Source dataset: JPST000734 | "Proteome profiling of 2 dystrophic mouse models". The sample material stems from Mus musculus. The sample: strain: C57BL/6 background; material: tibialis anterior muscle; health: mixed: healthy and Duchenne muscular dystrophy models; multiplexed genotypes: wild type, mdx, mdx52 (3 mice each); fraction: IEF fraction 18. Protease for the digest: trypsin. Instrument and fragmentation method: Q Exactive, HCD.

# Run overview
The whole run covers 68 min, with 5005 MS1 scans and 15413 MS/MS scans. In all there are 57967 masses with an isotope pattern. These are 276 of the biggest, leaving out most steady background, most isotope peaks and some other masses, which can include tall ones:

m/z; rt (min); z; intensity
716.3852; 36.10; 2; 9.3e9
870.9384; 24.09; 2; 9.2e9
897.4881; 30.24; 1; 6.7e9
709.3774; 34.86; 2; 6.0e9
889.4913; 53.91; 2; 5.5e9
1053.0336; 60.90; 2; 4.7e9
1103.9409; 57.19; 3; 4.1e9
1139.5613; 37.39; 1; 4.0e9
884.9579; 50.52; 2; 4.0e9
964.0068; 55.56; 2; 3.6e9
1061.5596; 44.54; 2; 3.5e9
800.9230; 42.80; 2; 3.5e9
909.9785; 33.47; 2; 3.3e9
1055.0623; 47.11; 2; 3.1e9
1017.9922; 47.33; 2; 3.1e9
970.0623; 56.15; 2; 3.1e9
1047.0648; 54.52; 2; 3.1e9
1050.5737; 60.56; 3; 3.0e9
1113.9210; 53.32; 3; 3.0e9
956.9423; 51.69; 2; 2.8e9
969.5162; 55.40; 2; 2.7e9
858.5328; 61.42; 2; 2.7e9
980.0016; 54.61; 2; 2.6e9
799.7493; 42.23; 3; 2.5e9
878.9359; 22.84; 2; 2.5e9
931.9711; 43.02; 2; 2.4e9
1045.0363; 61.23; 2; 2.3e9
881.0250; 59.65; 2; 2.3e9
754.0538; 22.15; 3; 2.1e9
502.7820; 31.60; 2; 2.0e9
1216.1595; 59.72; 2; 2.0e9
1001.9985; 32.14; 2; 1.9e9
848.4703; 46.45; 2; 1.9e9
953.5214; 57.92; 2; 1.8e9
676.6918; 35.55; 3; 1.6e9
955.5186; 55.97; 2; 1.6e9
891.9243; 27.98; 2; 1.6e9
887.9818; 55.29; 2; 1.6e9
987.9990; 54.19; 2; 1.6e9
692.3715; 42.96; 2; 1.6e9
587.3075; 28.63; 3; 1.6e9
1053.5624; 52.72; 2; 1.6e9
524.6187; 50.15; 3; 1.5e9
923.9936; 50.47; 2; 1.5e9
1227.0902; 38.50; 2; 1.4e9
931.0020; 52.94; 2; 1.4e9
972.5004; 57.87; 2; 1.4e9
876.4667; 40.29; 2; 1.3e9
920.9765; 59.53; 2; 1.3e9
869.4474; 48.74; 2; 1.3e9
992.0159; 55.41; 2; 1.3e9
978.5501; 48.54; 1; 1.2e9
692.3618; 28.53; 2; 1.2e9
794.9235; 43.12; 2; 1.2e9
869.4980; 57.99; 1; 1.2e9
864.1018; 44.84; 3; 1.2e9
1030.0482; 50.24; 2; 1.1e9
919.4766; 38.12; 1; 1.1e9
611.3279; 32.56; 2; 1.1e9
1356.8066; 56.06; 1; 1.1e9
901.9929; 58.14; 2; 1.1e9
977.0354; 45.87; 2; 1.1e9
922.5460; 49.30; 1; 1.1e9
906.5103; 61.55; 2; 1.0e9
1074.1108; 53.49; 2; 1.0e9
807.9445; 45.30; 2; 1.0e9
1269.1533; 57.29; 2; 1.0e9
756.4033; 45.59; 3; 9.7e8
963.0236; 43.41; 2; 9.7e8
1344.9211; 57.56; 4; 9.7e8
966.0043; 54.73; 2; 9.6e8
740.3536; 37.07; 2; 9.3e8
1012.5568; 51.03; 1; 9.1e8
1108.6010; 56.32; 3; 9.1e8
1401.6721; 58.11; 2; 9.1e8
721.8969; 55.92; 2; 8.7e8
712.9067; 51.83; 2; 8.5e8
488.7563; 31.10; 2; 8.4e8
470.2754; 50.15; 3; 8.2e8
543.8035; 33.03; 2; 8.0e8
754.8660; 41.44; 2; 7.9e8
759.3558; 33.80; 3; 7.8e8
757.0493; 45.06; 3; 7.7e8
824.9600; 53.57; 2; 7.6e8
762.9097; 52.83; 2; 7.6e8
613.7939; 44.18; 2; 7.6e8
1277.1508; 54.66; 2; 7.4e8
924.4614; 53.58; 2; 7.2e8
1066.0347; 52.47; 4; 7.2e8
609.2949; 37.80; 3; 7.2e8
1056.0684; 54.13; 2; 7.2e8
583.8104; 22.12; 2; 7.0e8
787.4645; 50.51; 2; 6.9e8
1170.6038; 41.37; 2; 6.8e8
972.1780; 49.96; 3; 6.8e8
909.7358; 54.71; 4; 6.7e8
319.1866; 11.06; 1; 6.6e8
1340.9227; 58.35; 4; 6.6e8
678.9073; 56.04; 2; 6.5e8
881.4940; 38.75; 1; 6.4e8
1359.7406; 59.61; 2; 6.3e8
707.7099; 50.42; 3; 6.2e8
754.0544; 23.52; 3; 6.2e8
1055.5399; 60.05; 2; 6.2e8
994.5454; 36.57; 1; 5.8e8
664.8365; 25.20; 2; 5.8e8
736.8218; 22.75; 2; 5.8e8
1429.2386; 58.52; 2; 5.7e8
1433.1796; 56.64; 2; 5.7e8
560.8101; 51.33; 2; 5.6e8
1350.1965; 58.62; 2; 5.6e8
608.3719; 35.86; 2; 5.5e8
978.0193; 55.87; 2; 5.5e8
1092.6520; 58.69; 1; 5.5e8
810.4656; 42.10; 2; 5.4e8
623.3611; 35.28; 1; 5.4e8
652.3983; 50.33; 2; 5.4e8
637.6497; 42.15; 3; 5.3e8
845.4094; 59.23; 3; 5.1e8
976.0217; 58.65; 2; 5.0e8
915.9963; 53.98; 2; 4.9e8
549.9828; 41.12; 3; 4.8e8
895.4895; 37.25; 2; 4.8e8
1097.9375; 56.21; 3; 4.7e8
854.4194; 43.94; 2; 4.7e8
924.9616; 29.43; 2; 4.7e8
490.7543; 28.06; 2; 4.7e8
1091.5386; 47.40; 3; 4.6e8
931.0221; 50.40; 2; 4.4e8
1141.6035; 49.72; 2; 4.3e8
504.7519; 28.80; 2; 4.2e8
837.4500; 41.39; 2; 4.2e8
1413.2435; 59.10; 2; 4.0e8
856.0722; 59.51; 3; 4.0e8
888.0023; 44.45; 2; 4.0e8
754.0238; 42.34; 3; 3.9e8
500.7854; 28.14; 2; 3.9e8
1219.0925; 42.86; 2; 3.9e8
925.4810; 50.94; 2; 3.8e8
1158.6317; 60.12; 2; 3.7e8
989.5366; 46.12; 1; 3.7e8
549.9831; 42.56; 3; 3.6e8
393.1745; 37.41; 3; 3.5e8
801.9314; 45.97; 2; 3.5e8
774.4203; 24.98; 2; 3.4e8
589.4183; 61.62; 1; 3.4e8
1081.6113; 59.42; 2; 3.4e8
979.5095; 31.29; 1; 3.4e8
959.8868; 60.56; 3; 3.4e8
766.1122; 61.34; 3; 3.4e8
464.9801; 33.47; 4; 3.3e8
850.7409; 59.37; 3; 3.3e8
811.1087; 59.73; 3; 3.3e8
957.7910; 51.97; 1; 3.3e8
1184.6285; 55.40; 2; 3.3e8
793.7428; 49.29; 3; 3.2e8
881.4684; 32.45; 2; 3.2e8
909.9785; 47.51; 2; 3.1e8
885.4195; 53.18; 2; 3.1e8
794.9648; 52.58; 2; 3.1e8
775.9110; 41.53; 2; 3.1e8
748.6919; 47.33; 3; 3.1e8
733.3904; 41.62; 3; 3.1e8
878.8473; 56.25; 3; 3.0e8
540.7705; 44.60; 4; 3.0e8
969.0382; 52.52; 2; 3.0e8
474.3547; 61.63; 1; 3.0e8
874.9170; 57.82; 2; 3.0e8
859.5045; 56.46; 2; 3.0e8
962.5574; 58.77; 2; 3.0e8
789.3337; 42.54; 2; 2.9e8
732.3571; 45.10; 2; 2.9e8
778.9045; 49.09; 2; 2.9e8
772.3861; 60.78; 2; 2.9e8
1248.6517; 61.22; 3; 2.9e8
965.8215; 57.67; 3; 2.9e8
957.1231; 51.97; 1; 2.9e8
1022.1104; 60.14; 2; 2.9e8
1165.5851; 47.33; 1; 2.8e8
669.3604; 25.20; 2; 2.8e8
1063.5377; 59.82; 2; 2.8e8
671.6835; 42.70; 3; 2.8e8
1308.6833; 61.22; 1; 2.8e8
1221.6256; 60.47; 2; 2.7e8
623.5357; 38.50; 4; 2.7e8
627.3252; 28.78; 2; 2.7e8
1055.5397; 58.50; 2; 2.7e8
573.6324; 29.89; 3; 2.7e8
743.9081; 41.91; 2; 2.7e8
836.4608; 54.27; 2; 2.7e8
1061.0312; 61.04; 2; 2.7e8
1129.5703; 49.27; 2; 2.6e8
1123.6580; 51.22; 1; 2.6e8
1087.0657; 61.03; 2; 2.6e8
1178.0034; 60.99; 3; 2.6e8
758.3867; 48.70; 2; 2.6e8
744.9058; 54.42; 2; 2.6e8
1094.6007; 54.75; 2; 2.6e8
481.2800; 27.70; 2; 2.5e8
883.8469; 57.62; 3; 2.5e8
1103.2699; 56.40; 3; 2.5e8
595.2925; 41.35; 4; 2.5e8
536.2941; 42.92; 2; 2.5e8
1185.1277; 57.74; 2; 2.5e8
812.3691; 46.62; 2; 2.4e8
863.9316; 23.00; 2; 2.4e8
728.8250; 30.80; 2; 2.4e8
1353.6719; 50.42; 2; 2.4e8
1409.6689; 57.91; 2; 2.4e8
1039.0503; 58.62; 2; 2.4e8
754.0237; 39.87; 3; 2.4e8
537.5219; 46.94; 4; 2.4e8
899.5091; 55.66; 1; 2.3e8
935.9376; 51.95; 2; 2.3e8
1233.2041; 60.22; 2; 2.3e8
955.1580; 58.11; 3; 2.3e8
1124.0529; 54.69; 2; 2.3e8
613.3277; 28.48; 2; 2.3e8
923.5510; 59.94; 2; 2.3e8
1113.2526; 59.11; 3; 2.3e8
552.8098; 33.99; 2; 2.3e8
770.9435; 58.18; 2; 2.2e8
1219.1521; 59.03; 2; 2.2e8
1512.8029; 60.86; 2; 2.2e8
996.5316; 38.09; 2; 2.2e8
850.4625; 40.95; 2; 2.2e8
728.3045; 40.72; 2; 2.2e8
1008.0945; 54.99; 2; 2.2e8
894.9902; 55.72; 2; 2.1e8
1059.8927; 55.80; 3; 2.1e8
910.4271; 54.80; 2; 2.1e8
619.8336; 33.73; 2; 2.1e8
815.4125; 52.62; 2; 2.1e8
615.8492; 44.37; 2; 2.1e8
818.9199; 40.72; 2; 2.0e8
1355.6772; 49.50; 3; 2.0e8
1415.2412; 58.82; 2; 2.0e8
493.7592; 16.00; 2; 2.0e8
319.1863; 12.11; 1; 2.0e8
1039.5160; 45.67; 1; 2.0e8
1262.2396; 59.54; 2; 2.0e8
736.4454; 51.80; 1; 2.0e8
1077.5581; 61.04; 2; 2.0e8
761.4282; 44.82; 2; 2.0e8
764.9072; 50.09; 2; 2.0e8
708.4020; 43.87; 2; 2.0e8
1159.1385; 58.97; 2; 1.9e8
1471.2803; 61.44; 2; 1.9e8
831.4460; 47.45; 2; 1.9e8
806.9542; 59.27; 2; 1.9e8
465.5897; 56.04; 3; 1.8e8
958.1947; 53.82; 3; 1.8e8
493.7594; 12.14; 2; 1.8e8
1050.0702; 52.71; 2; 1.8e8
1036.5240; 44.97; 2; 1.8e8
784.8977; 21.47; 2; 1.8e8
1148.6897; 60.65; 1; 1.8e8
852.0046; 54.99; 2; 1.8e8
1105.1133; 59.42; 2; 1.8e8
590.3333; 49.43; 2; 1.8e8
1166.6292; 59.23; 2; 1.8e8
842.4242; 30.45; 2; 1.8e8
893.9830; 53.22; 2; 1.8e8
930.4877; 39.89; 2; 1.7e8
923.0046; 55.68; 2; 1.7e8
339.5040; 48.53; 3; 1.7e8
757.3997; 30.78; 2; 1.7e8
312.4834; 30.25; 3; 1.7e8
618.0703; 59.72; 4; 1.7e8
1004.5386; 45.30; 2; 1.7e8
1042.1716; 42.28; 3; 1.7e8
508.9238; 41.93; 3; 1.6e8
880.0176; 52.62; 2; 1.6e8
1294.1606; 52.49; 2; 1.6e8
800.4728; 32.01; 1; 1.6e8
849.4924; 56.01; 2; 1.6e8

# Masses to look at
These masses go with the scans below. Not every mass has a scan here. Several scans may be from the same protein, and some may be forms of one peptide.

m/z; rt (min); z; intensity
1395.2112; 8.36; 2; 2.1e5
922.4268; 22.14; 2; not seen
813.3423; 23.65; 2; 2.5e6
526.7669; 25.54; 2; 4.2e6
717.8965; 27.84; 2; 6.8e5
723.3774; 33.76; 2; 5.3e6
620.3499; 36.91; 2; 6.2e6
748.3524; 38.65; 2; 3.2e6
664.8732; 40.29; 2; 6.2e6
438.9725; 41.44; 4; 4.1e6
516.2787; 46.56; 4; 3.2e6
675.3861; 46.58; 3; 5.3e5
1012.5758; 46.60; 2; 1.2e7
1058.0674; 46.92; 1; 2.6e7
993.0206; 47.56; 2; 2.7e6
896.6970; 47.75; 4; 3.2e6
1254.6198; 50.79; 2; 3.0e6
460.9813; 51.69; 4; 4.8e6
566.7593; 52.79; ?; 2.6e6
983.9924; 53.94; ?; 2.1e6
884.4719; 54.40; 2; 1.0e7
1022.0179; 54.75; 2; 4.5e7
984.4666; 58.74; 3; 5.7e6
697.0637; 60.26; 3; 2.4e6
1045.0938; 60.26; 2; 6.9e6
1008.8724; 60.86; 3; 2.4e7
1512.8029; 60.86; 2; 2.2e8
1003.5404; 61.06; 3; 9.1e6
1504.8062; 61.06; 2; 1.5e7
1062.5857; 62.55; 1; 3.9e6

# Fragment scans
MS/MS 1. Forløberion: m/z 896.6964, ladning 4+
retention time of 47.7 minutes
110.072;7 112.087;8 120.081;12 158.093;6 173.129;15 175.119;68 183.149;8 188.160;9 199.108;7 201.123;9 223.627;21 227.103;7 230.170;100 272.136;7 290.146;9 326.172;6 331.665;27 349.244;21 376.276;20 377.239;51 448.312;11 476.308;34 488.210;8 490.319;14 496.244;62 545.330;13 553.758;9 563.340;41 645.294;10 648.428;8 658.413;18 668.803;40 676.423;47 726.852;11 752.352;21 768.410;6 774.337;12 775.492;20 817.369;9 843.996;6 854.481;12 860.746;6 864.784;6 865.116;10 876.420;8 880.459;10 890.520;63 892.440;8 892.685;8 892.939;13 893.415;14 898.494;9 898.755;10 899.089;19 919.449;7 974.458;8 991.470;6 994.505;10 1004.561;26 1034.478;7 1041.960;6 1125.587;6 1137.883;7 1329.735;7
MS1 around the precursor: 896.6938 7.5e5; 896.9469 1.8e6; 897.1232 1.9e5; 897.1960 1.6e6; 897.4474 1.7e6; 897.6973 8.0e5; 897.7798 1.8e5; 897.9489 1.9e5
Peak annotations: imm R-NH3 at 112.09, imm F at 120.08, y1-NH3 at 158.09, int. SL-CO at 173.13, y1 at 175.12, int. SL at 201.12, y3^2+ at 223.63, whole tag at 230.17, y2-H2O at 272.14, y2 at 290.15, int. PID at 326.17, y5^2+ at 331.67, a1 at 349.24, b1 at 377.24, a2 at 448.31, b2 at 476.31, int. SERD at 488.21, y8^2+ at 496.24, b3-H2O at 545.33, y9^2+ at 553.76, b3 at 563.34, y5-NH3 at 645.29, a4 at 648.43, b4-H2O at 658.41, y11^2+ at 668.80, b4 at 676.42, y17^3+ at 752.35, y6-NH3 at 774.34, b5 at 775.49, b11^2+ at 844.00, y20^3+ at 860.75, b6 at 890.52, precursor-NH3^4+ at 892.44, precursor-NH3^4+ 13C at 892.69, precursor-NH3^4+ 13C2 at 892.94, y21^3+ at 898.76, y21^3+ 13C at 899.09, y8-NH3 at 974.46, b7 at 1004.56, b10 at 1329.74
Candidate sequences: {"[TMT6plex]-FVSLVDNPIDK[TMT6plex]TGC[Carbamidomethyl]QDTEDTVESERDR": 0.99}
Source protein: Leucine-rich repeat-containing protein 2 (Lrrc2, Q8VDB8)

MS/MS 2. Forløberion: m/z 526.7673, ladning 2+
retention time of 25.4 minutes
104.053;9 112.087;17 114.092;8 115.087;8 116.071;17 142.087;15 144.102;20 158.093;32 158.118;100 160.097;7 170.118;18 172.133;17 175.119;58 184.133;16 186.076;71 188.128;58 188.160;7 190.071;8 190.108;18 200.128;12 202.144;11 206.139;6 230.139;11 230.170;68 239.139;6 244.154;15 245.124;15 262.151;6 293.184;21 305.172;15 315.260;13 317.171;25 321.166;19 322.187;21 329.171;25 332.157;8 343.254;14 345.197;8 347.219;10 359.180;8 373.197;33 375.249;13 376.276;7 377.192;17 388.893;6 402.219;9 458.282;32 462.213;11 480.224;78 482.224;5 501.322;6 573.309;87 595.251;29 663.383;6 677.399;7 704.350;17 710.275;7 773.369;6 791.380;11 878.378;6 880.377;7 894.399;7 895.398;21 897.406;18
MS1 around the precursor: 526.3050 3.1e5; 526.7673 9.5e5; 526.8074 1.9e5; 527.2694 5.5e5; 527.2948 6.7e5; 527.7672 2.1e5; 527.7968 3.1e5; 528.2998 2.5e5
Peak annotations: imm M at 104.05, imm R-NH3 at 112.09, y1-NH3 at 158.09, y1 at 175.12, whole tag at 230.17, y2-NH3 at 245.12, y2 at 262.15, a1 at 315.26, y3-NH3 at 332.16, b1 at 343.25, b2 at 458.28, y4-H2O at 462.21, y4 at 480.22, b3 at 573.31, y5 at 595.25, b4 at 704.35, y6 at 710.28, b5-H2O at 773.37, b5 at 791.38
Candidate sequences: {"[TMT6plex]-IDDMSSR": 0.99}
Source protein: Heat shock factor-binding protein 1 (Hsbp1, Q9CQZ1)

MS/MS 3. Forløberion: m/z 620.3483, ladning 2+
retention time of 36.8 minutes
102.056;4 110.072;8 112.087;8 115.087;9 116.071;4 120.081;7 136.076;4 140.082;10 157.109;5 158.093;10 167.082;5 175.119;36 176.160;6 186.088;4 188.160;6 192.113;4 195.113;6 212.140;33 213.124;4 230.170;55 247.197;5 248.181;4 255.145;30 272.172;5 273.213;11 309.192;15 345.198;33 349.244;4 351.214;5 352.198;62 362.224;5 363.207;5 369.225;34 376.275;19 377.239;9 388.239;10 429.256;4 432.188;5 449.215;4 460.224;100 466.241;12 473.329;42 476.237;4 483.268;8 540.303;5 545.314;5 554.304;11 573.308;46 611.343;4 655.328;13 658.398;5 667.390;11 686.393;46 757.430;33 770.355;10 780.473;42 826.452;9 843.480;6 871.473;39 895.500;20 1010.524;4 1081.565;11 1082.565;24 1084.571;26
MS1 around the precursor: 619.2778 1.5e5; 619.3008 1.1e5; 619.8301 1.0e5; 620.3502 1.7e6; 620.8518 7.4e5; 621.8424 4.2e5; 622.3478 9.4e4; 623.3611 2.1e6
Peak annotations: imm R-NH3 at 112.09, y1-H2O at 157.11, y1-NH3 at 158.09, y1 at 175.12, int. AN at 186.09, int. PP at 195.11, whole tag at 230.17, y2-NH3 at 255.15, y2 at 272.17, b1 at 345.20, y3-H2O at 351.21, y3-NH3 at 352.20, y3 at 369.23, b2 at 460.22, y4-NH3 at 466.24, y4 at 483.27, a3 at 545.31, y5 at 554.30, b3 at 573.31, precursor-H2O^2+ at 611.34, a4 at 658.40, y6 at 667.39, b4 at 686.39, b5 at 757.43, y7 at 780.47, a6 at 843.48, b6 at 871.47, y8 at 895.50
Candidate sequences: {"[TMT6plex]-DDILANPPR": 0.99}
Source protein: Collagen alpha-1(XVIII) chain (Col18a1, P39061)

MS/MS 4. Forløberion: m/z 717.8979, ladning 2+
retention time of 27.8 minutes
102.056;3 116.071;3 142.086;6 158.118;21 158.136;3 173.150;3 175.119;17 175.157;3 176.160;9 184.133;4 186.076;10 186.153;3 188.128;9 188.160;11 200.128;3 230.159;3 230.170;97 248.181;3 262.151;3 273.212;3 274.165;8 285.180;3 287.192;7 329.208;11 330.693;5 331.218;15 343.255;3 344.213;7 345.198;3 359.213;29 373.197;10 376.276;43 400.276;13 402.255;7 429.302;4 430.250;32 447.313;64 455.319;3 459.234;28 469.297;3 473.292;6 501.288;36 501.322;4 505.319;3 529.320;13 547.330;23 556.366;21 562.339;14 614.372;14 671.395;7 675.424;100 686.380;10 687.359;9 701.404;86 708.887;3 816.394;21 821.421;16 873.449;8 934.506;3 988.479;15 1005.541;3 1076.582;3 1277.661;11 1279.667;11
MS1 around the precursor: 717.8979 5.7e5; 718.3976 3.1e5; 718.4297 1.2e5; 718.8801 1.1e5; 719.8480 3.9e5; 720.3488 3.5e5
Peak annotations: imm E at 102.06, whole tag at 230.17, a1 at 331.22, b1 at 359.21, y1 at 376.28, a2 at 402.26, y2-H2O at 429.30, b2 at 430.25, y2 at 447.31, a3 at 473.29, b3 at 501.29, y3 at 562.34, b4 at 614.37, b5 at 671.40, precursor-H2O^2+ at 708.89, y6 at 821.42, b7 at 873.45, y7 at 934.51, b8 at 988.48, y8 at 1005.54, y9 at 1076.58
Candidate sequences: {"[TMT6plex]-EAALGSDDAK[TMT6plex]": 0.99}
Source protein: Signal transducer and activator of transcription (Stat2, Q3UDU1)

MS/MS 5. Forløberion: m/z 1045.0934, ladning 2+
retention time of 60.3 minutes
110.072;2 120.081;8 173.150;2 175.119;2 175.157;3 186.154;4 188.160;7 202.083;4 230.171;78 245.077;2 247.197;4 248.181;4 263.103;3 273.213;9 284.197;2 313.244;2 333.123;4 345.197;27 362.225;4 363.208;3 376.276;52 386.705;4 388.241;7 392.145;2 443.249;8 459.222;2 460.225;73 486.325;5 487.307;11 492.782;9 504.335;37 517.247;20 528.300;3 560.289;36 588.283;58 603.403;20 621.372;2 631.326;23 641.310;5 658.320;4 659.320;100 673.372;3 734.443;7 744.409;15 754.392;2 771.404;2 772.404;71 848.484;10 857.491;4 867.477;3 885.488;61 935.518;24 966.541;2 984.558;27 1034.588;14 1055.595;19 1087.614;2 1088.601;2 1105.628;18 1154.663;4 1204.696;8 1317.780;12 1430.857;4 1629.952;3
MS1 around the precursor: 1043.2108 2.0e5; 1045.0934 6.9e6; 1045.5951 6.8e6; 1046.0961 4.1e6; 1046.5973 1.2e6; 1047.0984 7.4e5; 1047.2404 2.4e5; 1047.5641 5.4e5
Peak annotations: int. SN at 202.08, whole tag at 230.17, int. LVA at 284.20, int. SNM at 333.12, b1 at 345.20, y1 at 376.28, b2 at 460.23, y2-H2O at 486.33, y2-NH3 at 487.31, y2 at 504.34, b3 at 517.25, a4 at 560.29, b4 at 588.28, y3 at 603.40, a5 at 631.33, b5-H2O at 641.31, b5 at 659.32, y4 at 734.44, a6 at 744.41, b6-H2O at 754.39, b6 at 772.40, y5 at 848.48, a7 at 857.49, b7-H2O at 867.48, b7 at 885.49, y6 at 935.52, b8-H2O at 966.54, b8 at 984.56, y7 at 1034.59, b9 at 1055.60, y8-H2O at 1087.61, y8-NH3 at 1088.60, y8 at 1105.63, b10 at 1154.66, y9 at 1204.70, y10 at 1317.78, y11 at 1430.86, y14 at 1629.95
Candidate sequences: {"[TMT6plex]-DDGAAILVAVSNMVQK[TMT6plex]": 0.99}
Source protein: NADH-ubiquinone oxidoreductase 75 kDa subunit, mitochondrial (Ndufs1, Q91VD9)

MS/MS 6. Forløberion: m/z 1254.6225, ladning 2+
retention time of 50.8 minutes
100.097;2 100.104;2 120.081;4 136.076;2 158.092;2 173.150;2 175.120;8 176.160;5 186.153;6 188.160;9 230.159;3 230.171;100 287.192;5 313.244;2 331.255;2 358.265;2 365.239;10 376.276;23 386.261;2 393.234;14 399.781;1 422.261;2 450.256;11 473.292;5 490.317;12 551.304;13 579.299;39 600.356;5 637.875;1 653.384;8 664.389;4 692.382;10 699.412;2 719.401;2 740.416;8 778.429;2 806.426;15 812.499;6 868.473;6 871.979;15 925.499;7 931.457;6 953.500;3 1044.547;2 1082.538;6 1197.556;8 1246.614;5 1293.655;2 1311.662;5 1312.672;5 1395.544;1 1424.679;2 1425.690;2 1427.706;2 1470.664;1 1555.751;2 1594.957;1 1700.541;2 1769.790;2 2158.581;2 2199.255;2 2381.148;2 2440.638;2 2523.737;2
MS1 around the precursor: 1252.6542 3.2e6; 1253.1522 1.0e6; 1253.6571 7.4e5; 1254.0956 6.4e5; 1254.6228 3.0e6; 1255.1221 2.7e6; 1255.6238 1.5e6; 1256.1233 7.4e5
Peak annotations: imm F at 120.08, imm Y at 136.08, whole tag at 230.17, y1-H2O at 358.27, a1 at 365.24, y1 at 376.28, b1 at 393.23, a2 at 422.26, b2 at 450.26, y2-NH3 at 473.29, y2 at 490.32, a3 at 551.30, b3 at 579.30, y3 at 653.38, a4 at 664.39, b4 at 692.38, y4 at 740.42, a5 at 778.43, b5 at 806.43, y5 at 868.47, a6 at 925.50, b6 at 953.50, b7 at 1082.54, b8 at 1197.56, y9-H2O at 1293.66, b10 at 1424.68, b10 13C at 1425.69, y11 at 1555.75
Candidate sequences: {"[TMT6plex]-YGEINFEDLNSEQSYNK[TMT6plex]": 0.99}
Source protein: Retinol dehydrogenase 14 (Rdh14, Q9ERI6)

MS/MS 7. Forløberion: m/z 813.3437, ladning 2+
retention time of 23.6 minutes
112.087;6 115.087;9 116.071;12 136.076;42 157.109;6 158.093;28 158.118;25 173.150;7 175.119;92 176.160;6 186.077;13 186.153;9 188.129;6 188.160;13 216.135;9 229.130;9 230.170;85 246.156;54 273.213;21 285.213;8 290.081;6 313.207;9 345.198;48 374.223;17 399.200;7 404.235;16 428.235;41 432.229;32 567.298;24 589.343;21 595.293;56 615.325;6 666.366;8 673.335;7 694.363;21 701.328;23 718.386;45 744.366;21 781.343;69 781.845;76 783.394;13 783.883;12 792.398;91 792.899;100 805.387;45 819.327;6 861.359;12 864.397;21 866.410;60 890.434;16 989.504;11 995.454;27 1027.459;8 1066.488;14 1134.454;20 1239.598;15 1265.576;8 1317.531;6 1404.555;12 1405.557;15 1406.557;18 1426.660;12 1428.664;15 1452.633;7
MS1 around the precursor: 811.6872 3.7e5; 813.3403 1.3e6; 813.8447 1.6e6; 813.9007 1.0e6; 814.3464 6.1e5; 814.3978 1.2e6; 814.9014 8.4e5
Peak annotations: imm R-NH3 at 112.09, imm Y at 136.08, y1-H2O at 157.11, y1-NH3 at 158.09, y1 at 175.12, y2-NH3 at 229.13, whole tag at 230.17, y2 at 246.16, b2-CH4SO at 428.24, b5-CH4SO at 701.33, precursor-CH4SO^2+ at 781.34, precursor-CH4SO^2+ 13C at 781.85, y6 at 861.36, b6-CH4SO at 864.40, b7-CH4SO at 1027.46, y9 at 1134.45
Candidate sequences: {"[TMT6plex]-M[Oxidation]DSGEYYC[Carbamidomethyl]EAR": 0.90}
Source protein: Junctional adhesion molecule B (Jam2, Q9JI59)

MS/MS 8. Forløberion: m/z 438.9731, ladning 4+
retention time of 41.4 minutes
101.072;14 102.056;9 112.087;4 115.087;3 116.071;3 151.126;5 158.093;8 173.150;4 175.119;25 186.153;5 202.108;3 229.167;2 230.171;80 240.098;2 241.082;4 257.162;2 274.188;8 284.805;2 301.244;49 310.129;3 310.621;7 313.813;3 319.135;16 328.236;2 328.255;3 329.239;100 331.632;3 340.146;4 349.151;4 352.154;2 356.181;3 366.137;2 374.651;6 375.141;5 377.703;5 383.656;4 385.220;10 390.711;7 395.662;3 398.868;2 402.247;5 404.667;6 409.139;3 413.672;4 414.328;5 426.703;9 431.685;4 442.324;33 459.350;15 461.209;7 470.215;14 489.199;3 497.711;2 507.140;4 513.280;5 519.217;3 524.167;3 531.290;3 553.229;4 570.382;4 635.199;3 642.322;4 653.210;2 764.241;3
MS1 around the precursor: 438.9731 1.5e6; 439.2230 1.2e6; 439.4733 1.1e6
Peak annotations: imm Q at 101.07, imm E at 102.06, imm R-NH3 at 112.09, y1-NH3 at 158.09, y1 at 175.12, whole tag at 230.17, y2-NH3 at 257.16, y2 at 274.19, a1 at 301.24, b1 at 329.24, y3-NH3 at 385.22, y3 at 402.25, y6-H2O^2+ at 404.67, int. LE[Cation:Ca]Q at 409.14, y6^2+ at 413.67, a2 at 414.33, b2 at 442.32, y7-H2O^2+ at 461.21, y7^2+ at 470.22, y4-H2O at 513.28, y8-NH3^2+ at 519.22, int. DLE[Cation:Ca]Q at 524.17, y4 at 531.29, b3 at 570.38, y5-NH3 at 642.32
Candidate sequences: {"[TMT6plex]-VLQEDLEQEQVR + a calcium ion in place of two protons (+37.947 Da) (site open)": 0.90}
Source protein: Dystrophin (Dmd, P11531)

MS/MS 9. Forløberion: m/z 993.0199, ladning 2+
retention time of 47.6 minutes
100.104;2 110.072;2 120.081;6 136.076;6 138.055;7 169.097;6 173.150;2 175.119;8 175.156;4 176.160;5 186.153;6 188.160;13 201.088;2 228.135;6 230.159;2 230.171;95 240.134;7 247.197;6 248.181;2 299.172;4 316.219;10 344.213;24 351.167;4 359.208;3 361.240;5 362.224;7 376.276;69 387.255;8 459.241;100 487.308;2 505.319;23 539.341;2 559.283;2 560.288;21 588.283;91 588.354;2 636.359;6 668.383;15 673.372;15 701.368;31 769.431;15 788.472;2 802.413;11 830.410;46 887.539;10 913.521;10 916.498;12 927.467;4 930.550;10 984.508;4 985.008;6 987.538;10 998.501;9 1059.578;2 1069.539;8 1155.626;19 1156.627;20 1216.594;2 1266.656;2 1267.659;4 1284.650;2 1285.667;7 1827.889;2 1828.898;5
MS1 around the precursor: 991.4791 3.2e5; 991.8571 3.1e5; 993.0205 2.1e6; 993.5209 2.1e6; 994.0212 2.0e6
Peak annotations: imm F at 120.08, imm Y at 136.08, int. PA at 169.10, whole tag at 230.17, int. PAA at 240.13, a1 at 316.22, b1 at 344.21, y1 at 376.28, b2 at 459.24, y2-H2O at 487.31, y2 at 505.32, a3 at 560.29, b3 at 588.28, y3 at 668.38, a4 at 673.37, b4 at 701.37, y4 at 769.43, a5 at 802.41, b5 at 830.41, y5 at 916.50, b6 at 927.47, precursor-NH3^2+ at 984.51, precursor-NH3^2+ 13C at 985.01, y6 at 987.54, b7 at 998.50, b8 at 1069.54, y8 at 1155.63, y8 13C at 1156.63, y9-H2O at 1266.66
Candidate sequences: {"[TMT6plex]-NDEIEPAAFTYEK[TMT6plex]": 0.99}
Source protein: 1-phosphatidylinositol 4,5-bisphosphate phosphodiesterase (Plcb4, Q91UZ1)

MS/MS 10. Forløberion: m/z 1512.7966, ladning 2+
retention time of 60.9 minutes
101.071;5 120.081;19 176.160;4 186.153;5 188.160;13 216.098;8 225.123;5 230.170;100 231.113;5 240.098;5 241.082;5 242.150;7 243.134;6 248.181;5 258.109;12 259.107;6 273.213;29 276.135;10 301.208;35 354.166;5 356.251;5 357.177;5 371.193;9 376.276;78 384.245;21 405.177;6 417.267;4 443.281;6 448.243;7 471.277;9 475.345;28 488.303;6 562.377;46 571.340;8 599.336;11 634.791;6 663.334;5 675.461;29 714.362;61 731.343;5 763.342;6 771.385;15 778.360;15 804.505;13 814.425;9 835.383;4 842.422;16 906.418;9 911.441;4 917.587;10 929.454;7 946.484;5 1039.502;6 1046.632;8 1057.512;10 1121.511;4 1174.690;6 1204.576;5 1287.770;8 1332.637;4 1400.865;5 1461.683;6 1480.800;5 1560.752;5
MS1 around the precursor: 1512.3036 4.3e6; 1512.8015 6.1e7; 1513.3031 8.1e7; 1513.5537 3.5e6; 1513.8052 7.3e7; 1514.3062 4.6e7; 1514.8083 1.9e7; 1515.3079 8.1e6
Peak annotations: imm Q at 101.07, imm F at 120.08, int. SQ at 216.10, int. EL-H2O at 225.12, whole tag at 230.17, int. QE-H2O at 240.10, int. LQ at 242.15, int. EL at 243.13, int. QE at 258.11, a1 at 273.21, int. QF at 276.14, b1 at 301.21, int. QEV at 357.18, int. LQE at 371.19, y1 at 376.28, b2-CH4SO at 384.25, int. FQE at 405.18, b2 at 448.24, b3-CH4SO at 471.28, y2 at 475.35, y3 at 562.38, b4-CH4SO at 599.34, b4 at 663.33, y4 at 675.46, b5-CH4SO at 714.36, b6-CH4SO at 771.39, b5 at 778.36, y5 at 804.51, b6 at 835.38, b7-CH4SO at 842.42, b7 at 906.42, y6 at 917.59, b8-CH4SO at 929.45, y7 at 1046.63, b9-CH4SO at 1057.51, b9 at 1121.51, y8 at 1174.69, b10-CH4SO at 1204.58, y9 at 1287.77, b11-CH4SO at 1332.64, y10 at 1400.87, b12-CH4SO at 1461.68, precursor-CH4SO^2+ at 1480.80, b13-CH4SO at 1560.75
Candidate sequences: {"[TMT6plex]-AM[Oxidation]SQDGASQFQEVILQELELSVK[TMT6plex]": 0.90}
Source protein: UTP--glucose-1-phosphate uridylyltransferase (Ugp2, Q91ZJ5)

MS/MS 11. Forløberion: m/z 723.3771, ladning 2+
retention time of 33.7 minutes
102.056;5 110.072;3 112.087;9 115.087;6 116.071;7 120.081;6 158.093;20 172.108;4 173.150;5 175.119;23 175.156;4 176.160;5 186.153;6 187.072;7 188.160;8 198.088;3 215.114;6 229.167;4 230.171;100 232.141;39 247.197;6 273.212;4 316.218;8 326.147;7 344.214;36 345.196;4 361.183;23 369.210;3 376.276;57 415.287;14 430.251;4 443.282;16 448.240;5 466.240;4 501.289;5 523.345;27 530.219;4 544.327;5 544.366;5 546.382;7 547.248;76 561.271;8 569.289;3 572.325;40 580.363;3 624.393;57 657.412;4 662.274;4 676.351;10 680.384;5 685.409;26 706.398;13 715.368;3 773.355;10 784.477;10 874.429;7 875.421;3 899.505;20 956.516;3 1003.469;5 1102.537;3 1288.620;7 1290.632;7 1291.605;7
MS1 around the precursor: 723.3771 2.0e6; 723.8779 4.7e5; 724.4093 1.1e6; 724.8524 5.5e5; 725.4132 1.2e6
Peak annotations: imm E at 102.06, imm R-NH3 at 112.09, y1-NH3 at 158.09, y1 at 175.12, int. GE at 187.07, y2-NH3 at 215.11, whole tag at 230.17, y2 at 232.14, a1 at 316.22, b1 at 344.21, y3 at 361.18, a2 at 415.29, b2 at 443.28, y5-NH3 at 530.22, a3 at 544.33, y5 at 547.25, b3 at 572.33, a4 at 657.41, y6 at 662.27, b4 at 685.41, b5 at 784.48, y8 at 874.43, b6 at 899.51, y9 at 1003.47, y10 at 1102.54
Candidate sequences: {"[TMT6plex]-NVELVDGEEGR": 0.99}
Source protein: Hexokinase-2 (Hk2, O08528)

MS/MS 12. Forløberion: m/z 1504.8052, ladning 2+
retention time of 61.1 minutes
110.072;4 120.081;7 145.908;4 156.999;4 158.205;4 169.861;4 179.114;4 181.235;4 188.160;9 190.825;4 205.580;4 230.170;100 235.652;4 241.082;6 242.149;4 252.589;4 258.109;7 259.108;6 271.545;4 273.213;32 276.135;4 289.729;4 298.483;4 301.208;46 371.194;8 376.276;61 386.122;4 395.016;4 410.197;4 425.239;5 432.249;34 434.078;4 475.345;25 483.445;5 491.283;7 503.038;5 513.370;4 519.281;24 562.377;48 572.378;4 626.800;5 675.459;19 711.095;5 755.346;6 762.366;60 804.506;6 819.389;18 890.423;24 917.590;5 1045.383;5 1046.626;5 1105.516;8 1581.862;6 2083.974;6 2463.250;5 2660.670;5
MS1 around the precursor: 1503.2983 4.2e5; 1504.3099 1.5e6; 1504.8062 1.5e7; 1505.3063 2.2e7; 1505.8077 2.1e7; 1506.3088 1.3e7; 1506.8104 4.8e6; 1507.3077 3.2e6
Compared with scan 10, the neutral mass is about 15.98 Da lighter. The peaks in common include scan 10's b1, y1, y2, y3, y4, y5, y6 and y7. Moved by the same mass: that scan's b5 to 762.37, b6 to 819.39, b7 to 890.42, b9 to 1105.52.
Peak annotations: imm F at 120.08, whole tag at 230.17, int. LQ at 242.15, int. QE at 258.11, a1 at 273.21, int. QF at 276.14, b1 at 301.21, int. LQE at 371.19, y1 at 376.28, b2 at 432.25, y2 at 475.35, a3 at 491.28, b3 at 519.28, y3 at 562.38, y4 at 675.46, b5 at 762.37, y5 at 804.51, b6 at 819.39, b7 at 890.42, y6 at 917.59, y7 at 1046.63, b9 at 1105.52
Candidate sequences: {"[TMT6plex]-AMSQDGASQFQEVILQELELSVK[TMT6plex]": 0.99}
Source protein: UTP--glucose-1-phosphate uridylyltransferase (Ugp2, Q91ZJ5)

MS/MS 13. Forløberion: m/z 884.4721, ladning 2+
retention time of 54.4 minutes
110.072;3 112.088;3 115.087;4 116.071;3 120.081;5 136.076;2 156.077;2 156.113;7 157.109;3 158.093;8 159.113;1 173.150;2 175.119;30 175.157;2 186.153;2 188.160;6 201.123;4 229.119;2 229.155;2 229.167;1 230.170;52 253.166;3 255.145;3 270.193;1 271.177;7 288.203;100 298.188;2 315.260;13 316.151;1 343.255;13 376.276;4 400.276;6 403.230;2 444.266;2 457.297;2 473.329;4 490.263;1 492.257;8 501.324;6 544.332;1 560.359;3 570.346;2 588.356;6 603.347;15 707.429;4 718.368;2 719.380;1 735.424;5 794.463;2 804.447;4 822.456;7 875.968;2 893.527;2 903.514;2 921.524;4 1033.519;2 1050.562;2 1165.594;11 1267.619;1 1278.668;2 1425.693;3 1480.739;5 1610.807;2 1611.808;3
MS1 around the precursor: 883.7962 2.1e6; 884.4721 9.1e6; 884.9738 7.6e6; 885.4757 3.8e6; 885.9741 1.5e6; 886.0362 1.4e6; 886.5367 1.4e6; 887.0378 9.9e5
Peak annotations: imm R-NH3 at 112.09, imm F at 120.08, y1-H2O at 157.11, y1-NH3 at 158.09, y1 at 175.12, int. IS at 201.12, int. VE at 229.12, whole tag at 230.17, y2-H2O at 270.19, y2-NH3 at 271.18, y2 at 288.20, a1 at 315.26, int. SVE at 316.15, b1 at 343.26, b2 at 400.28, y3 at 403.23, a3 at 473.33, y4 at 490.26, b3 at 501.32, a4 at 560.36, b4-H2O at 570.35, b4 at 588.36, y5 at 603.35, a5 at 707.43, y6 at 718.37, b5 at 735.42, a6 at 794.46, b6-H2O at 804.45, b6 at 822.46, a7 at 893.53, b7-H2O at 903.51, b7 at 921.52, y9 at 1033.52, b8 at 1050.56, b9 at 1165.59, y11 at 1267.62, b10 at 1278.67, y13 at 1425.69, b12 at 1480.74
Candidate sequences: {"[TMT6plex]-IGTSFSVEDISDIR": 0.99}
Source protein: Ribosomal RNA small subunit methyltransferase NEP1 (Emg1, O35130)

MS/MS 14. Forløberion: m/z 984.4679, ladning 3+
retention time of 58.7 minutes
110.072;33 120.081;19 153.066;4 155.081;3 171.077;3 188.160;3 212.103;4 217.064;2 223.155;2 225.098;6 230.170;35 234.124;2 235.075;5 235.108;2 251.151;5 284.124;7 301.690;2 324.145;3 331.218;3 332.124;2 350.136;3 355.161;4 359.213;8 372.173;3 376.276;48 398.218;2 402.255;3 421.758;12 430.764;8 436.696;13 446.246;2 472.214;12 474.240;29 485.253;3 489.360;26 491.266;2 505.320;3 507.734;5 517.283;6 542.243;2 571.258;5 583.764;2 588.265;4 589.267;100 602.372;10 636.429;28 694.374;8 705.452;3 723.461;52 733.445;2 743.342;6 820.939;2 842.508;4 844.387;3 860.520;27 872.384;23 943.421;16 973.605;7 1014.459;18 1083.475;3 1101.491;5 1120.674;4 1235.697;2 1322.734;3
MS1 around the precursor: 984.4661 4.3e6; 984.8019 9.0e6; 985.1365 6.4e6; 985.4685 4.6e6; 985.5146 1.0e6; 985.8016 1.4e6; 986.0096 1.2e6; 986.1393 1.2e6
Peak annotations: imm H at 110.07, imm F at 120.08, int. PG at 155.08, int. SM[Oxidation]-H2O at 217.06, int. LH-CO at 223.16, int. HS at 225.10, whole tag at 230.17, int. SM[Oxidation] at 235.08, int. FS at 235.11, int. LH at 251.15, int. PGE at 284.12, a1 at 331.22, int. FSD-H2O at 332.12, int. FSD at 350.14, int. PGEA at 355.16, b1 at 359.21, y1 at 376.28, int. FLH at 398.22, y5-H2O^2+ at 421.76, y5^2+ at 430.76, a2 at 446.25, b2 at 474.24, int. FLHS at 485.25, y2 at 489.36, b3-H2O at 571.26, b3 at 589.27, y3 at 636.43, y4-H2O at 705.45, y4 at 723.46, b5 at 743.34, y5-H2O at 842.51, a6 at 844.39, y5 at 860.52, b6 at 872.38, b7 at 943.42, y6 at 973.61, b8 at 1014.46, b9-H2O at 1083.48, b9 at 1101.49, y7 at 1120.67, y8 at 1235.70, y9 at 1322.73
Candidate sequences: {"[TMT6plex]-EDDPGEAASM[Oxidation]SM[Oxidation]FSDFLHSFLK[TMT6plex]": 0.99}
Source protein: Nuclear pore complex protein Nup107 (Nup107, Q8BH74)

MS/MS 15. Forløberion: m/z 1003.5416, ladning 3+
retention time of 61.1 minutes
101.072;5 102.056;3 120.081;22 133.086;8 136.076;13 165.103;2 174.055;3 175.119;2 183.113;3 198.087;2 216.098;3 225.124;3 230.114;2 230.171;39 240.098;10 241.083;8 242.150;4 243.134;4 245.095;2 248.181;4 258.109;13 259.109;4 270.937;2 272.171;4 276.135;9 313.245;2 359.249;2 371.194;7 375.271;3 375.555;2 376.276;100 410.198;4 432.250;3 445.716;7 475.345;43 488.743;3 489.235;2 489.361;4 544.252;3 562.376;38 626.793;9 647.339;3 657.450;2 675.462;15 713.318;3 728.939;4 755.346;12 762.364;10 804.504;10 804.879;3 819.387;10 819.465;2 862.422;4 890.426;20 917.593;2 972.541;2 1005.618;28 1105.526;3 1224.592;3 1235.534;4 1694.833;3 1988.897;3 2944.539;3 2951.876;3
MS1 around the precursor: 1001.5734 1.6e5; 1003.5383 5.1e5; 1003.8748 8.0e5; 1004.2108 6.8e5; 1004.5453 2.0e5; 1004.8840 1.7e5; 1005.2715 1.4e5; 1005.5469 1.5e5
The same neutral mass as scan 12, in a different charge state and at about the same time. Recurring here: scan 12's b7, b9, y1, y2, y3, y4, y5 and y6.
Peak annotations: imm Q at 101.07, imm E at 102.06, imm F at 120.08, int. SQ-H2O at 198.09, int. SQ at 216.10, int. EL-H2O at 225.12, int. QE-CO at 230.11, whole tag at 230.17, int. QE-H2O at 240.10, int. LQ at 242.15, int. EL at 243.13, int. QE at 258.11, int. QF at 276.14, y1-NH3 at 359.25, int. LQE at 371.19, y1 at 376.28, b2 at 432.25, y2 at 475.35, y3 at 562.38, b4 at 647.34, y4-H2O at 657.45, y4 at 675.46, b5 at 762.36, y5 at 804.50, b6 at 819.39, b7 at 890.43, y6 at 917.59, b9 at 1105.53
Candidate sequences: {"[TMT6plex]-AMSQDGASQFQEVILQELELSVK[TMT6plex]": 0.99}
Source protein: UTP--glucose-1-phosphate uridylyltransferase (Ugp2, Q91ZJ5)

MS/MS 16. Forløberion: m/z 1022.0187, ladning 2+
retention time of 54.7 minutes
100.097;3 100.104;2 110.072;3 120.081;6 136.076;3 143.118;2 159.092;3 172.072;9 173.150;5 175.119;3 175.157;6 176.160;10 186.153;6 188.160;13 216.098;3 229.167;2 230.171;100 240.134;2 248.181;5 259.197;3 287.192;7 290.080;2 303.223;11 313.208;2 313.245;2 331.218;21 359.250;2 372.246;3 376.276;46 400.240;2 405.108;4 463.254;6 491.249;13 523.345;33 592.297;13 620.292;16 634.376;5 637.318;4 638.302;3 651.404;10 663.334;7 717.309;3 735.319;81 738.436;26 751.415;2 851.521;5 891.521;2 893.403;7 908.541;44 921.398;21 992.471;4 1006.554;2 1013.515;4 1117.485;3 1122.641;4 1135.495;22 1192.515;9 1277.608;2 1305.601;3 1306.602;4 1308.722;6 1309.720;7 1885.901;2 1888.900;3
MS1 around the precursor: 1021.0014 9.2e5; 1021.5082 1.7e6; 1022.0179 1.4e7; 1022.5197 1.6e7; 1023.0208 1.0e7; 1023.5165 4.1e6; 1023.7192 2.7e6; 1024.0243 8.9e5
Peak annotations: imm F at 120.08, imm W at 159.09, int. SQ at 216.10, whole tag at 230.17, int. C[Carbamidomethyl]E at 290.08, a1 at 303.22, b1 at 331.22, y1-NH3 at 359.25, y1 at 376.28, int. C[Carbamidomethyl]ED at 405.11, a2 at 463.25, b2 at 491.25, y2 at 523.35, a3 at 592.30, b3 at 620.29, y3-NH3 at 634.38, y3 at 651.40, b4-H2O at 717.31, b4 at 735.32, y4 at 738.44, y5 at 851.52, y6-NH3 at 891.52, a5 at 893.40, y6 at 908.54, b5 at 921.40, b7-H2O at 1117.49, y8 at 1122.64, b7 at 1135.50, b8 at 1192.52, a9 at 1277.61, b9 at 1305.60, b9 13C at 1306.60, y9 at 1308.72, y9 13C at 1309.72
Candidate sequences: {"[TMT6plex]-TC[Carbamidomethyl]EDWVDGISQFK[TMT6plex]": 0.99}
Source protein: Serine hydrolase BPHL (Bphl, Q8R164)

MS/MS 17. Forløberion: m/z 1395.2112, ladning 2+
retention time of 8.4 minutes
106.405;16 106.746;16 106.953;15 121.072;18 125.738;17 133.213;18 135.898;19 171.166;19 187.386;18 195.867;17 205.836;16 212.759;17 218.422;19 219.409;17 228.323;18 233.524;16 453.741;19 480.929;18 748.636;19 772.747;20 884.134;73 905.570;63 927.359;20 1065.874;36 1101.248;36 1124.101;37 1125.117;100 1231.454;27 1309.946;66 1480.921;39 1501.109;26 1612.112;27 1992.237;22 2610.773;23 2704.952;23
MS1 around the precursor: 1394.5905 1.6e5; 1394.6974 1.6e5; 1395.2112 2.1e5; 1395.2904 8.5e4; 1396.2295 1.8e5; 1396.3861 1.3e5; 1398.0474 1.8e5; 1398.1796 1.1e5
Peak annotations: nothing assigned
Candidate sequences: unknown

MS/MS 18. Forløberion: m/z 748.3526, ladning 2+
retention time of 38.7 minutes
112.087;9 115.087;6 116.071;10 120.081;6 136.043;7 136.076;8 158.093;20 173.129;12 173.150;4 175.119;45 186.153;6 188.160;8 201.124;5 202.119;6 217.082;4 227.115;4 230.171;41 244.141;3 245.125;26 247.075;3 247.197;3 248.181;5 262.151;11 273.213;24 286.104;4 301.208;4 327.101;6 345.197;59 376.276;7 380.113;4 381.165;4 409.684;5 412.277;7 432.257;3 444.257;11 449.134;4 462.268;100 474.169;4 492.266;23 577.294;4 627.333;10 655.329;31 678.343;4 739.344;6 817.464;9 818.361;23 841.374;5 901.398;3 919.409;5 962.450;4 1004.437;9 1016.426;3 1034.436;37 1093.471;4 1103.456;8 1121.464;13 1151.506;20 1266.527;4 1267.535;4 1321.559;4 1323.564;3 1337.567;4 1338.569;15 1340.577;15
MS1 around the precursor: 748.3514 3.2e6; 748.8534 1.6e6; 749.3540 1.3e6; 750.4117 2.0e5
Peak annotations: imm R-NH3 at 112.09, imm F at 120.08, imm Y at 136.08, y1-NH3 at 158.09, int. SI-CO at 173.13, y1 at 175.12, int. SI at 201.12, int. TD at 217.08, whole tag at 230.17, y2-H2O at 244.14, y2-NH3 at 245.13, y2 at 262.15, int. YM[Dioxidation] at 327.10, b1 at 345.20, int. M[Dioxidation]TD at 380.11, y4-H2O at 444.26, y4 at 462.27, int. FYM[Dioxidation] at 474.17, b2 at 492.27, y5 at 577.29, a3 at 627.33, b3 at 655.33, y6 at 678.34, precursor-H2O^2+ at 739.34, b4 at 818.36, y7 at 841.37, b5-H2O at 901.40, b5 at 919.41, y8 at 1004.44, b6-H2O at 1016.43, b6 at 1034.44, a7 at 1093.47, b7-H2O at 1103.46, b7 at 1121.46, y9 at 1151.51
Candidate sequences: {"[TMT6plex]-DFYM[Dioxidation]TDSISR": 0.90}
Source protein: NADH-ubiquinone oxidoreductase 75 kDa subunit, mitochondrial (Ndufs1, Q91VD9)

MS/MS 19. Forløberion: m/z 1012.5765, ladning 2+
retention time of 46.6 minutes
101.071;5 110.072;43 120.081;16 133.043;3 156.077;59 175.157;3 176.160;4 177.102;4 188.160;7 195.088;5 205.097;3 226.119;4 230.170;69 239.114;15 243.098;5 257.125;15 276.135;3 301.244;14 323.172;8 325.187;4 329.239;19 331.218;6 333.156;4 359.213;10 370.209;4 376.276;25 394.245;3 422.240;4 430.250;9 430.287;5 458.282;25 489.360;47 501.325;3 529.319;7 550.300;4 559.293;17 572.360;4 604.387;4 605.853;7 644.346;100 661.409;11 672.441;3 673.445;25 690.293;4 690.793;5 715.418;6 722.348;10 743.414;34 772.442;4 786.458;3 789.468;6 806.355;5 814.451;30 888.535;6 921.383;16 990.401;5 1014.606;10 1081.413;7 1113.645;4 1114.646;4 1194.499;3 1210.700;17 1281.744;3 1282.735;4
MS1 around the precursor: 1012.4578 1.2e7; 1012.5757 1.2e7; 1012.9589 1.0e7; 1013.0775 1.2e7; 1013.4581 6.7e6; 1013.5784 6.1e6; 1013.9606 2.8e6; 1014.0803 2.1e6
Peak annotations: imm Q at 101.07, int. PQ at 226.12, whole tag at 230.17, a1 at 301.24, int. PPQ at 323.17, int. PQV at 325.19, b1 at 329.24, y1 at 376.28, int. PPQV at 422.24, a2 at 430.29, b2 at 458.28, y2 at 489.36, a3 at 501.33, b3 at 529.32, int. PPQVQ at 550.30, y3 at 604.39, y9^2+ at 605.85, b4 at 644.35, y4 at 661.41, a5 at 715.42, b5 at 743.41, y5-NH3 at 772.44, a6 at 786.46, y5 at 789.47, b6 at 814.45, y6 at 888.54, y8 at 1113.65, y8 13C at 1114.65, y9 at 1210.70, y10 at 1281.74
Candidate sequences: {"[TMT6plex]-VEADVAPPQVQGDLK[TMT6plex]": 0.99}
Source protein: AHNAK nucleoprotein 2 (Ahnak2, A0A7N9VR94)

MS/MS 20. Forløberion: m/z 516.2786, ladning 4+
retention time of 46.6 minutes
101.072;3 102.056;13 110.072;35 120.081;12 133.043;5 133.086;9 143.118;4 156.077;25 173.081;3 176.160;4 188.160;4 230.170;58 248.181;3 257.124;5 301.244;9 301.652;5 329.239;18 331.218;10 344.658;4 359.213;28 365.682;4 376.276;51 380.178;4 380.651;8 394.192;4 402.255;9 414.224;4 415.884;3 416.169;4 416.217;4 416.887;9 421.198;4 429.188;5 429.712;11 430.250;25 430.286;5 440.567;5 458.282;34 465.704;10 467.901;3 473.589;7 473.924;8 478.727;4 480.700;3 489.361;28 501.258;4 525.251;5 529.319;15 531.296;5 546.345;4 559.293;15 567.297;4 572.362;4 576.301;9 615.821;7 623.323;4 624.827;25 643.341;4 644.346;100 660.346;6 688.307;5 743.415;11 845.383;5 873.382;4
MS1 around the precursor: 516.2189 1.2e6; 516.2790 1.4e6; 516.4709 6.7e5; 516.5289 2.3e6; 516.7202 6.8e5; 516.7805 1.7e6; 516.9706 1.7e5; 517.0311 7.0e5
Against scan 19, the neutral mass is about 37.95 Da heavier. The peaks in common include that scan's b1, b2, b3, b4, b5, y1 and y2. Moved by the same mass, divided by the ion's charge: that scan's y9^2+ to 624.83.
Peak annotations: imm Q at 101.07, imm E at 102.06, whole tag at 230.17, a1 at 301.24, b1 at 329.24, y1 at 376.28, a2 at 430.29, b2 at 458.28, y2 at 489.36, b3 at 529.32, y8-H2O^2+ at 567.30, y8^2+ at 576.30, y9-H2O^2+ at 615.82, y9^2+ at 624.83, b4 at 644.35, y10^2+ at 660.35, b5 at 743.42
Candidate sequences: {"[TMT6plex]-VEADVAPPQVQGDLK[TMT6plex] with a calcium ion in place of two protons (+37.947 Da) (unlocalised)": 0.90}
Source protein: AHNAK nucleoprotein 2 (Ahnak2, A0A7N9VR94)

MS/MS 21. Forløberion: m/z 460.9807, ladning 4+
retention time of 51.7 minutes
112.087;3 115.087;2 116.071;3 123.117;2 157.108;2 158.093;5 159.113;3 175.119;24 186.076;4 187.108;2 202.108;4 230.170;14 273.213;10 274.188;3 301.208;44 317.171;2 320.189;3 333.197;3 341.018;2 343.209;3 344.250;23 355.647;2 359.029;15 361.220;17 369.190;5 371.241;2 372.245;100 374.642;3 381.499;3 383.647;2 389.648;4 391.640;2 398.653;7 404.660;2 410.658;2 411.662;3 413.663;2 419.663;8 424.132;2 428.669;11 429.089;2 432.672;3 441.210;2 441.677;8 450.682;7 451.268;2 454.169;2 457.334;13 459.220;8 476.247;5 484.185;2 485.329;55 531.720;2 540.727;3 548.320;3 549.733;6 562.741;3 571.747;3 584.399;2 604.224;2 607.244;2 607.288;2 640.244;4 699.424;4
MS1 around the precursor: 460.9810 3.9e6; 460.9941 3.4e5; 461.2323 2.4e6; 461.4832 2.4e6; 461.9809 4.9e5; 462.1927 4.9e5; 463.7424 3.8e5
Peak annotations: nothing assigned
Candidate sequences: unassigned

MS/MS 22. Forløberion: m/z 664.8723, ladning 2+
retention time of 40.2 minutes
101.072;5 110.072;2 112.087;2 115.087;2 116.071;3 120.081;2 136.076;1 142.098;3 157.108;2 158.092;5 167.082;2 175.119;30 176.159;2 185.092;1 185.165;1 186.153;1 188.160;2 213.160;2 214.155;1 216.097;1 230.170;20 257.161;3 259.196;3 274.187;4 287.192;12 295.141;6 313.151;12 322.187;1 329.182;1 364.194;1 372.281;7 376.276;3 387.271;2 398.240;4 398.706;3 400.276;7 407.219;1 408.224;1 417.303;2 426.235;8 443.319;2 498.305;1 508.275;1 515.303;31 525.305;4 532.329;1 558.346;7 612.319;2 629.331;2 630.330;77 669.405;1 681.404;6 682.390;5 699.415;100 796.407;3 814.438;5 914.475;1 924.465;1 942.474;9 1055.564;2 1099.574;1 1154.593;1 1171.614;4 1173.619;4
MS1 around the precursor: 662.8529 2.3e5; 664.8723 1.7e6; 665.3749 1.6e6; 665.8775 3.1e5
Peak annotations: imm Q at 101.07, imm R-NH3 at 112.09, y1-H2O at 157.11, y1-NH3 at 158.09, int. PS-H2O at 167.08, y1 at 175.12, int. PS at 185.09, int. IV-CO at 185.17, int. IV at 213.16, int. SQ at 216.10, whole tag at 230.17, y2-NH3 at 257.16, a1 at 259.20, y2 at 274.19, b1 at 287.19, int. PSQ-H2O at 295.14, int. PSQ at 313.15, int. SQI at 329.18, a2 at 372.28, y3 at 387.27, b2 at 400.28, int. PSQI at 426.24, y4-NH3 at 498.31, b3 at 515.30, int. PSQIV at 525.31, b4-H2O at 612.32, b4 at 630.33, y6-H2O at 681.40, y6-NH3 at 682.39, y6 at 699.42, b6-H2O at 796.41, y7 at 814.44, a7 at 914.48, b7-H2O at 924.47, b7 at 942.47, b8 at 1055.56
Candidate sequences: {"[TMT6plex]-GLDDPSQIVR": 0.99}
Source protein: Importin-4 (Ipo4, Q8VI75)

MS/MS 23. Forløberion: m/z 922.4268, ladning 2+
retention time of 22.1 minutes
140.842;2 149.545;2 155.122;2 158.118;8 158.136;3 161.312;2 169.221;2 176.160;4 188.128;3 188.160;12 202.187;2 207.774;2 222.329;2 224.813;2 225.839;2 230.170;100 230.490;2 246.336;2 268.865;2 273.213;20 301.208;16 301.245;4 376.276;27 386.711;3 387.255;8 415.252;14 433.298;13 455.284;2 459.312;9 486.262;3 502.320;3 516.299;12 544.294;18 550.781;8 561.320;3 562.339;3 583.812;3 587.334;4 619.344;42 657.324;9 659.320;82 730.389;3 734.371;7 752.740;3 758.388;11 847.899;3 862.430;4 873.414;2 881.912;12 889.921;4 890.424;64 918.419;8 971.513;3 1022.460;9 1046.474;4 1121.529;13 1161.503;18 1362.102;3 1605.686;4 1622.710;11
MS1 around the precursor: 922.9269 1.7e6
Peak annotations: whole tag at 230.17, a1 at 273.21, b1 at 301.21, y1 at 376.28, a2 at 387.26, b2 at 415.25, y2-CH4SO at 459.31, a3 at 516.30, b3 at 544.29, y3-CH4SO at 619.34, b4 at 659.32, a5 at 730.39, y4-CH4SO at 734.37, b5 at 758.39, y5-CH4SO at 862.43, a6 at 890.42, b6 at 918.42, y6-CH4SO at 1022.46, b7 at 1046.47, y7-CH4SO at 1121.53, b8 at 1161.50
Candidate sequences: {"[TMT6plex]-ANEDVC[Carbamidomethyl]QDC[Carbamidomethyl]M[Oxidation]K[TMT6plex]": 0.99}
Source protein: Prosaposin (Psap, Q61207)

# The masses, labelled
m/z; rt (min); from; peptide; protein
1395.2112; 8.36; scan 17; not assigned; -
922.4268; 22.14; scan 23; [TMT6plex]-ANEDVC[Carbamidomethyl]QDC[Carbamidomethyl]M[Oxidation]K[TMT6plex]; Psap
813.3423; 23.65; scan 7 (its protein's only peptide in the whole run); [TMT6plex]-M[Oxidation]DSGEYYC[Carbamidomethyl]EAR; Jam2 (rests on one peptide)
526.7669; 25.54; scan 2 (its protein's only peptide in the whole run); [TMT6plex]-IDDMSSR; Hsbp1 (rests on one peptide)
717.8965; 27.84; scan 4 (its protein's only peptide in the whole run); [TMT6plex]-EAALGSDDAK[TMT6plex]; Stat2 (rests on one peptide)
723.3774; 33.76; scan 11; [TMT6plex]-NVELVDGEEGR; Hk2
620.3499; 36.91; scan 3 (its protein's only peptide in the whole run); [TMT6plex]-DDILANPPR; Col18a1 (rests on one peptide)
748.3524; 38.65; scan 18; [TMT6plex]-DFYM[Dioxidation]TDSISR; Ndufs1
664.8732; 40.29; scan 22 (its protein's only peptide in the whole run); [TMT6plex]-GLDDPSQIVR; Ipo4 (rests on one peptide)
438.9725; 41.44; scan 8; [TMT6plex]-VLQEDLEQEQVR with a calcium ion in place of two protons (+37.947 Da) (unlocalised); Dmd
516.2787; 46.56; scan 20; [TMT6plex]-VEADVAPPQVQGDLK[TMT6plex], carrying a calcium ion in place of two protons (+37.947 Da) at an undetermined site; Ahnak2
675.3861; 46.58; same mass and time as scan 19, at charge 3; [TMT6plex]-VEADVAPPQVQGDLK[TMT6plex]; Ahnak2
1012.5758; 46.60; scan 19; [TMT6plex]-VEADVAPPQVQGDLK[TMT6plex]; Ahnak2
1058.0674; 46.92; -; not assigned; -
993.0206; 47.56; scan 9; [TMT6plex]-NDEIEPAAFTYEK[TMT6plex]; Plcb4
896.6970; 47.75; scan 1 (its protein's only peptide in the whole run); [TMT6plex]-FVSLVDNPIDK[TMT6plex]TGC[Carbamidomethyl]QDTEDTVESERDR; Lrrc2 (rests on one peptide)
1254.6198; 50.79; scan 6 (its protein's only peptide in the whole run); [TMT6plex]-YGEINFEDLNSEQSYNK[TMT6plex]; Rdh14 (rests on one peptide)
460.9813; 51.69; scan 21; not assigned; -
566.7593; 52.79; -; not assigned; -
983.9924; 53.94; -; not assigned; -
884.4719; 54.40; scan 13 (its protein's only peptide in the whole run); [TMT6plex]-IGTSFSVEDISDIR; Emg1 (rests on one peptide)
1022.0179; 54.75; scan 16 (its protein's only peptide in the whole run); [TMT6plex]-TC[Carbamidomethyl]EDWVDGISQFK[TMT6plex]; Bphl (rests on one peptide)
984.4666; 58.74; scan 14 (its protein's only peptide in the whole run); [TMT6plex]-EDDPGEAASM[Oxidation]SM[Oxidation]FSDFLHSFLK[TMT6plex]; Nup107 (rests on one peptide)
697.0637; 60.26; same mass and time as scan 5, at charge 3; [TMT6plex]-DDGAAILVAVSNMVQK[TMT6plex]; Ndufs1
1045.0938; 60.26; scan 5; [TMT6plex]-DDGAAILVAVSNMVQK[TMT6plex]; Ndufs1
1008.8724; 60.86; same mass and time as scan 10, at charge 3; [TMT6plex]-AM[Oxidation]SQDGASQFQEVILQELELSVK[TMT6plex]; Ugp2
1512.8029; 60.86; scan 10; [TMT6plex]-AM[Oxidation]SQDGASQFQEVILQELELSVK[TMT6plex]; Ugp2
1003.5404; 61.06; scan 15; [TMT6plex]-AMSQDGASQFQEVILQELELSVK[TMT6plex]; Ugp2
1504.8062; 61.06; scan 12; [TMT6plex]-AMSQDGASQFQEVILQELELSVK[TMT6plex]; Ugp2
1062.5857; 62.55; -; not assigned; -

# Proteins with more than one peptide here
- Scans 5 and 18: 2 peptides of NADH-ubiquinone oxidoreductase 75 kDa subunit, mitochondrial (Ndufs1, Q91VD9). These scans cover residues 484-499 and 693-702 of its 727 residues.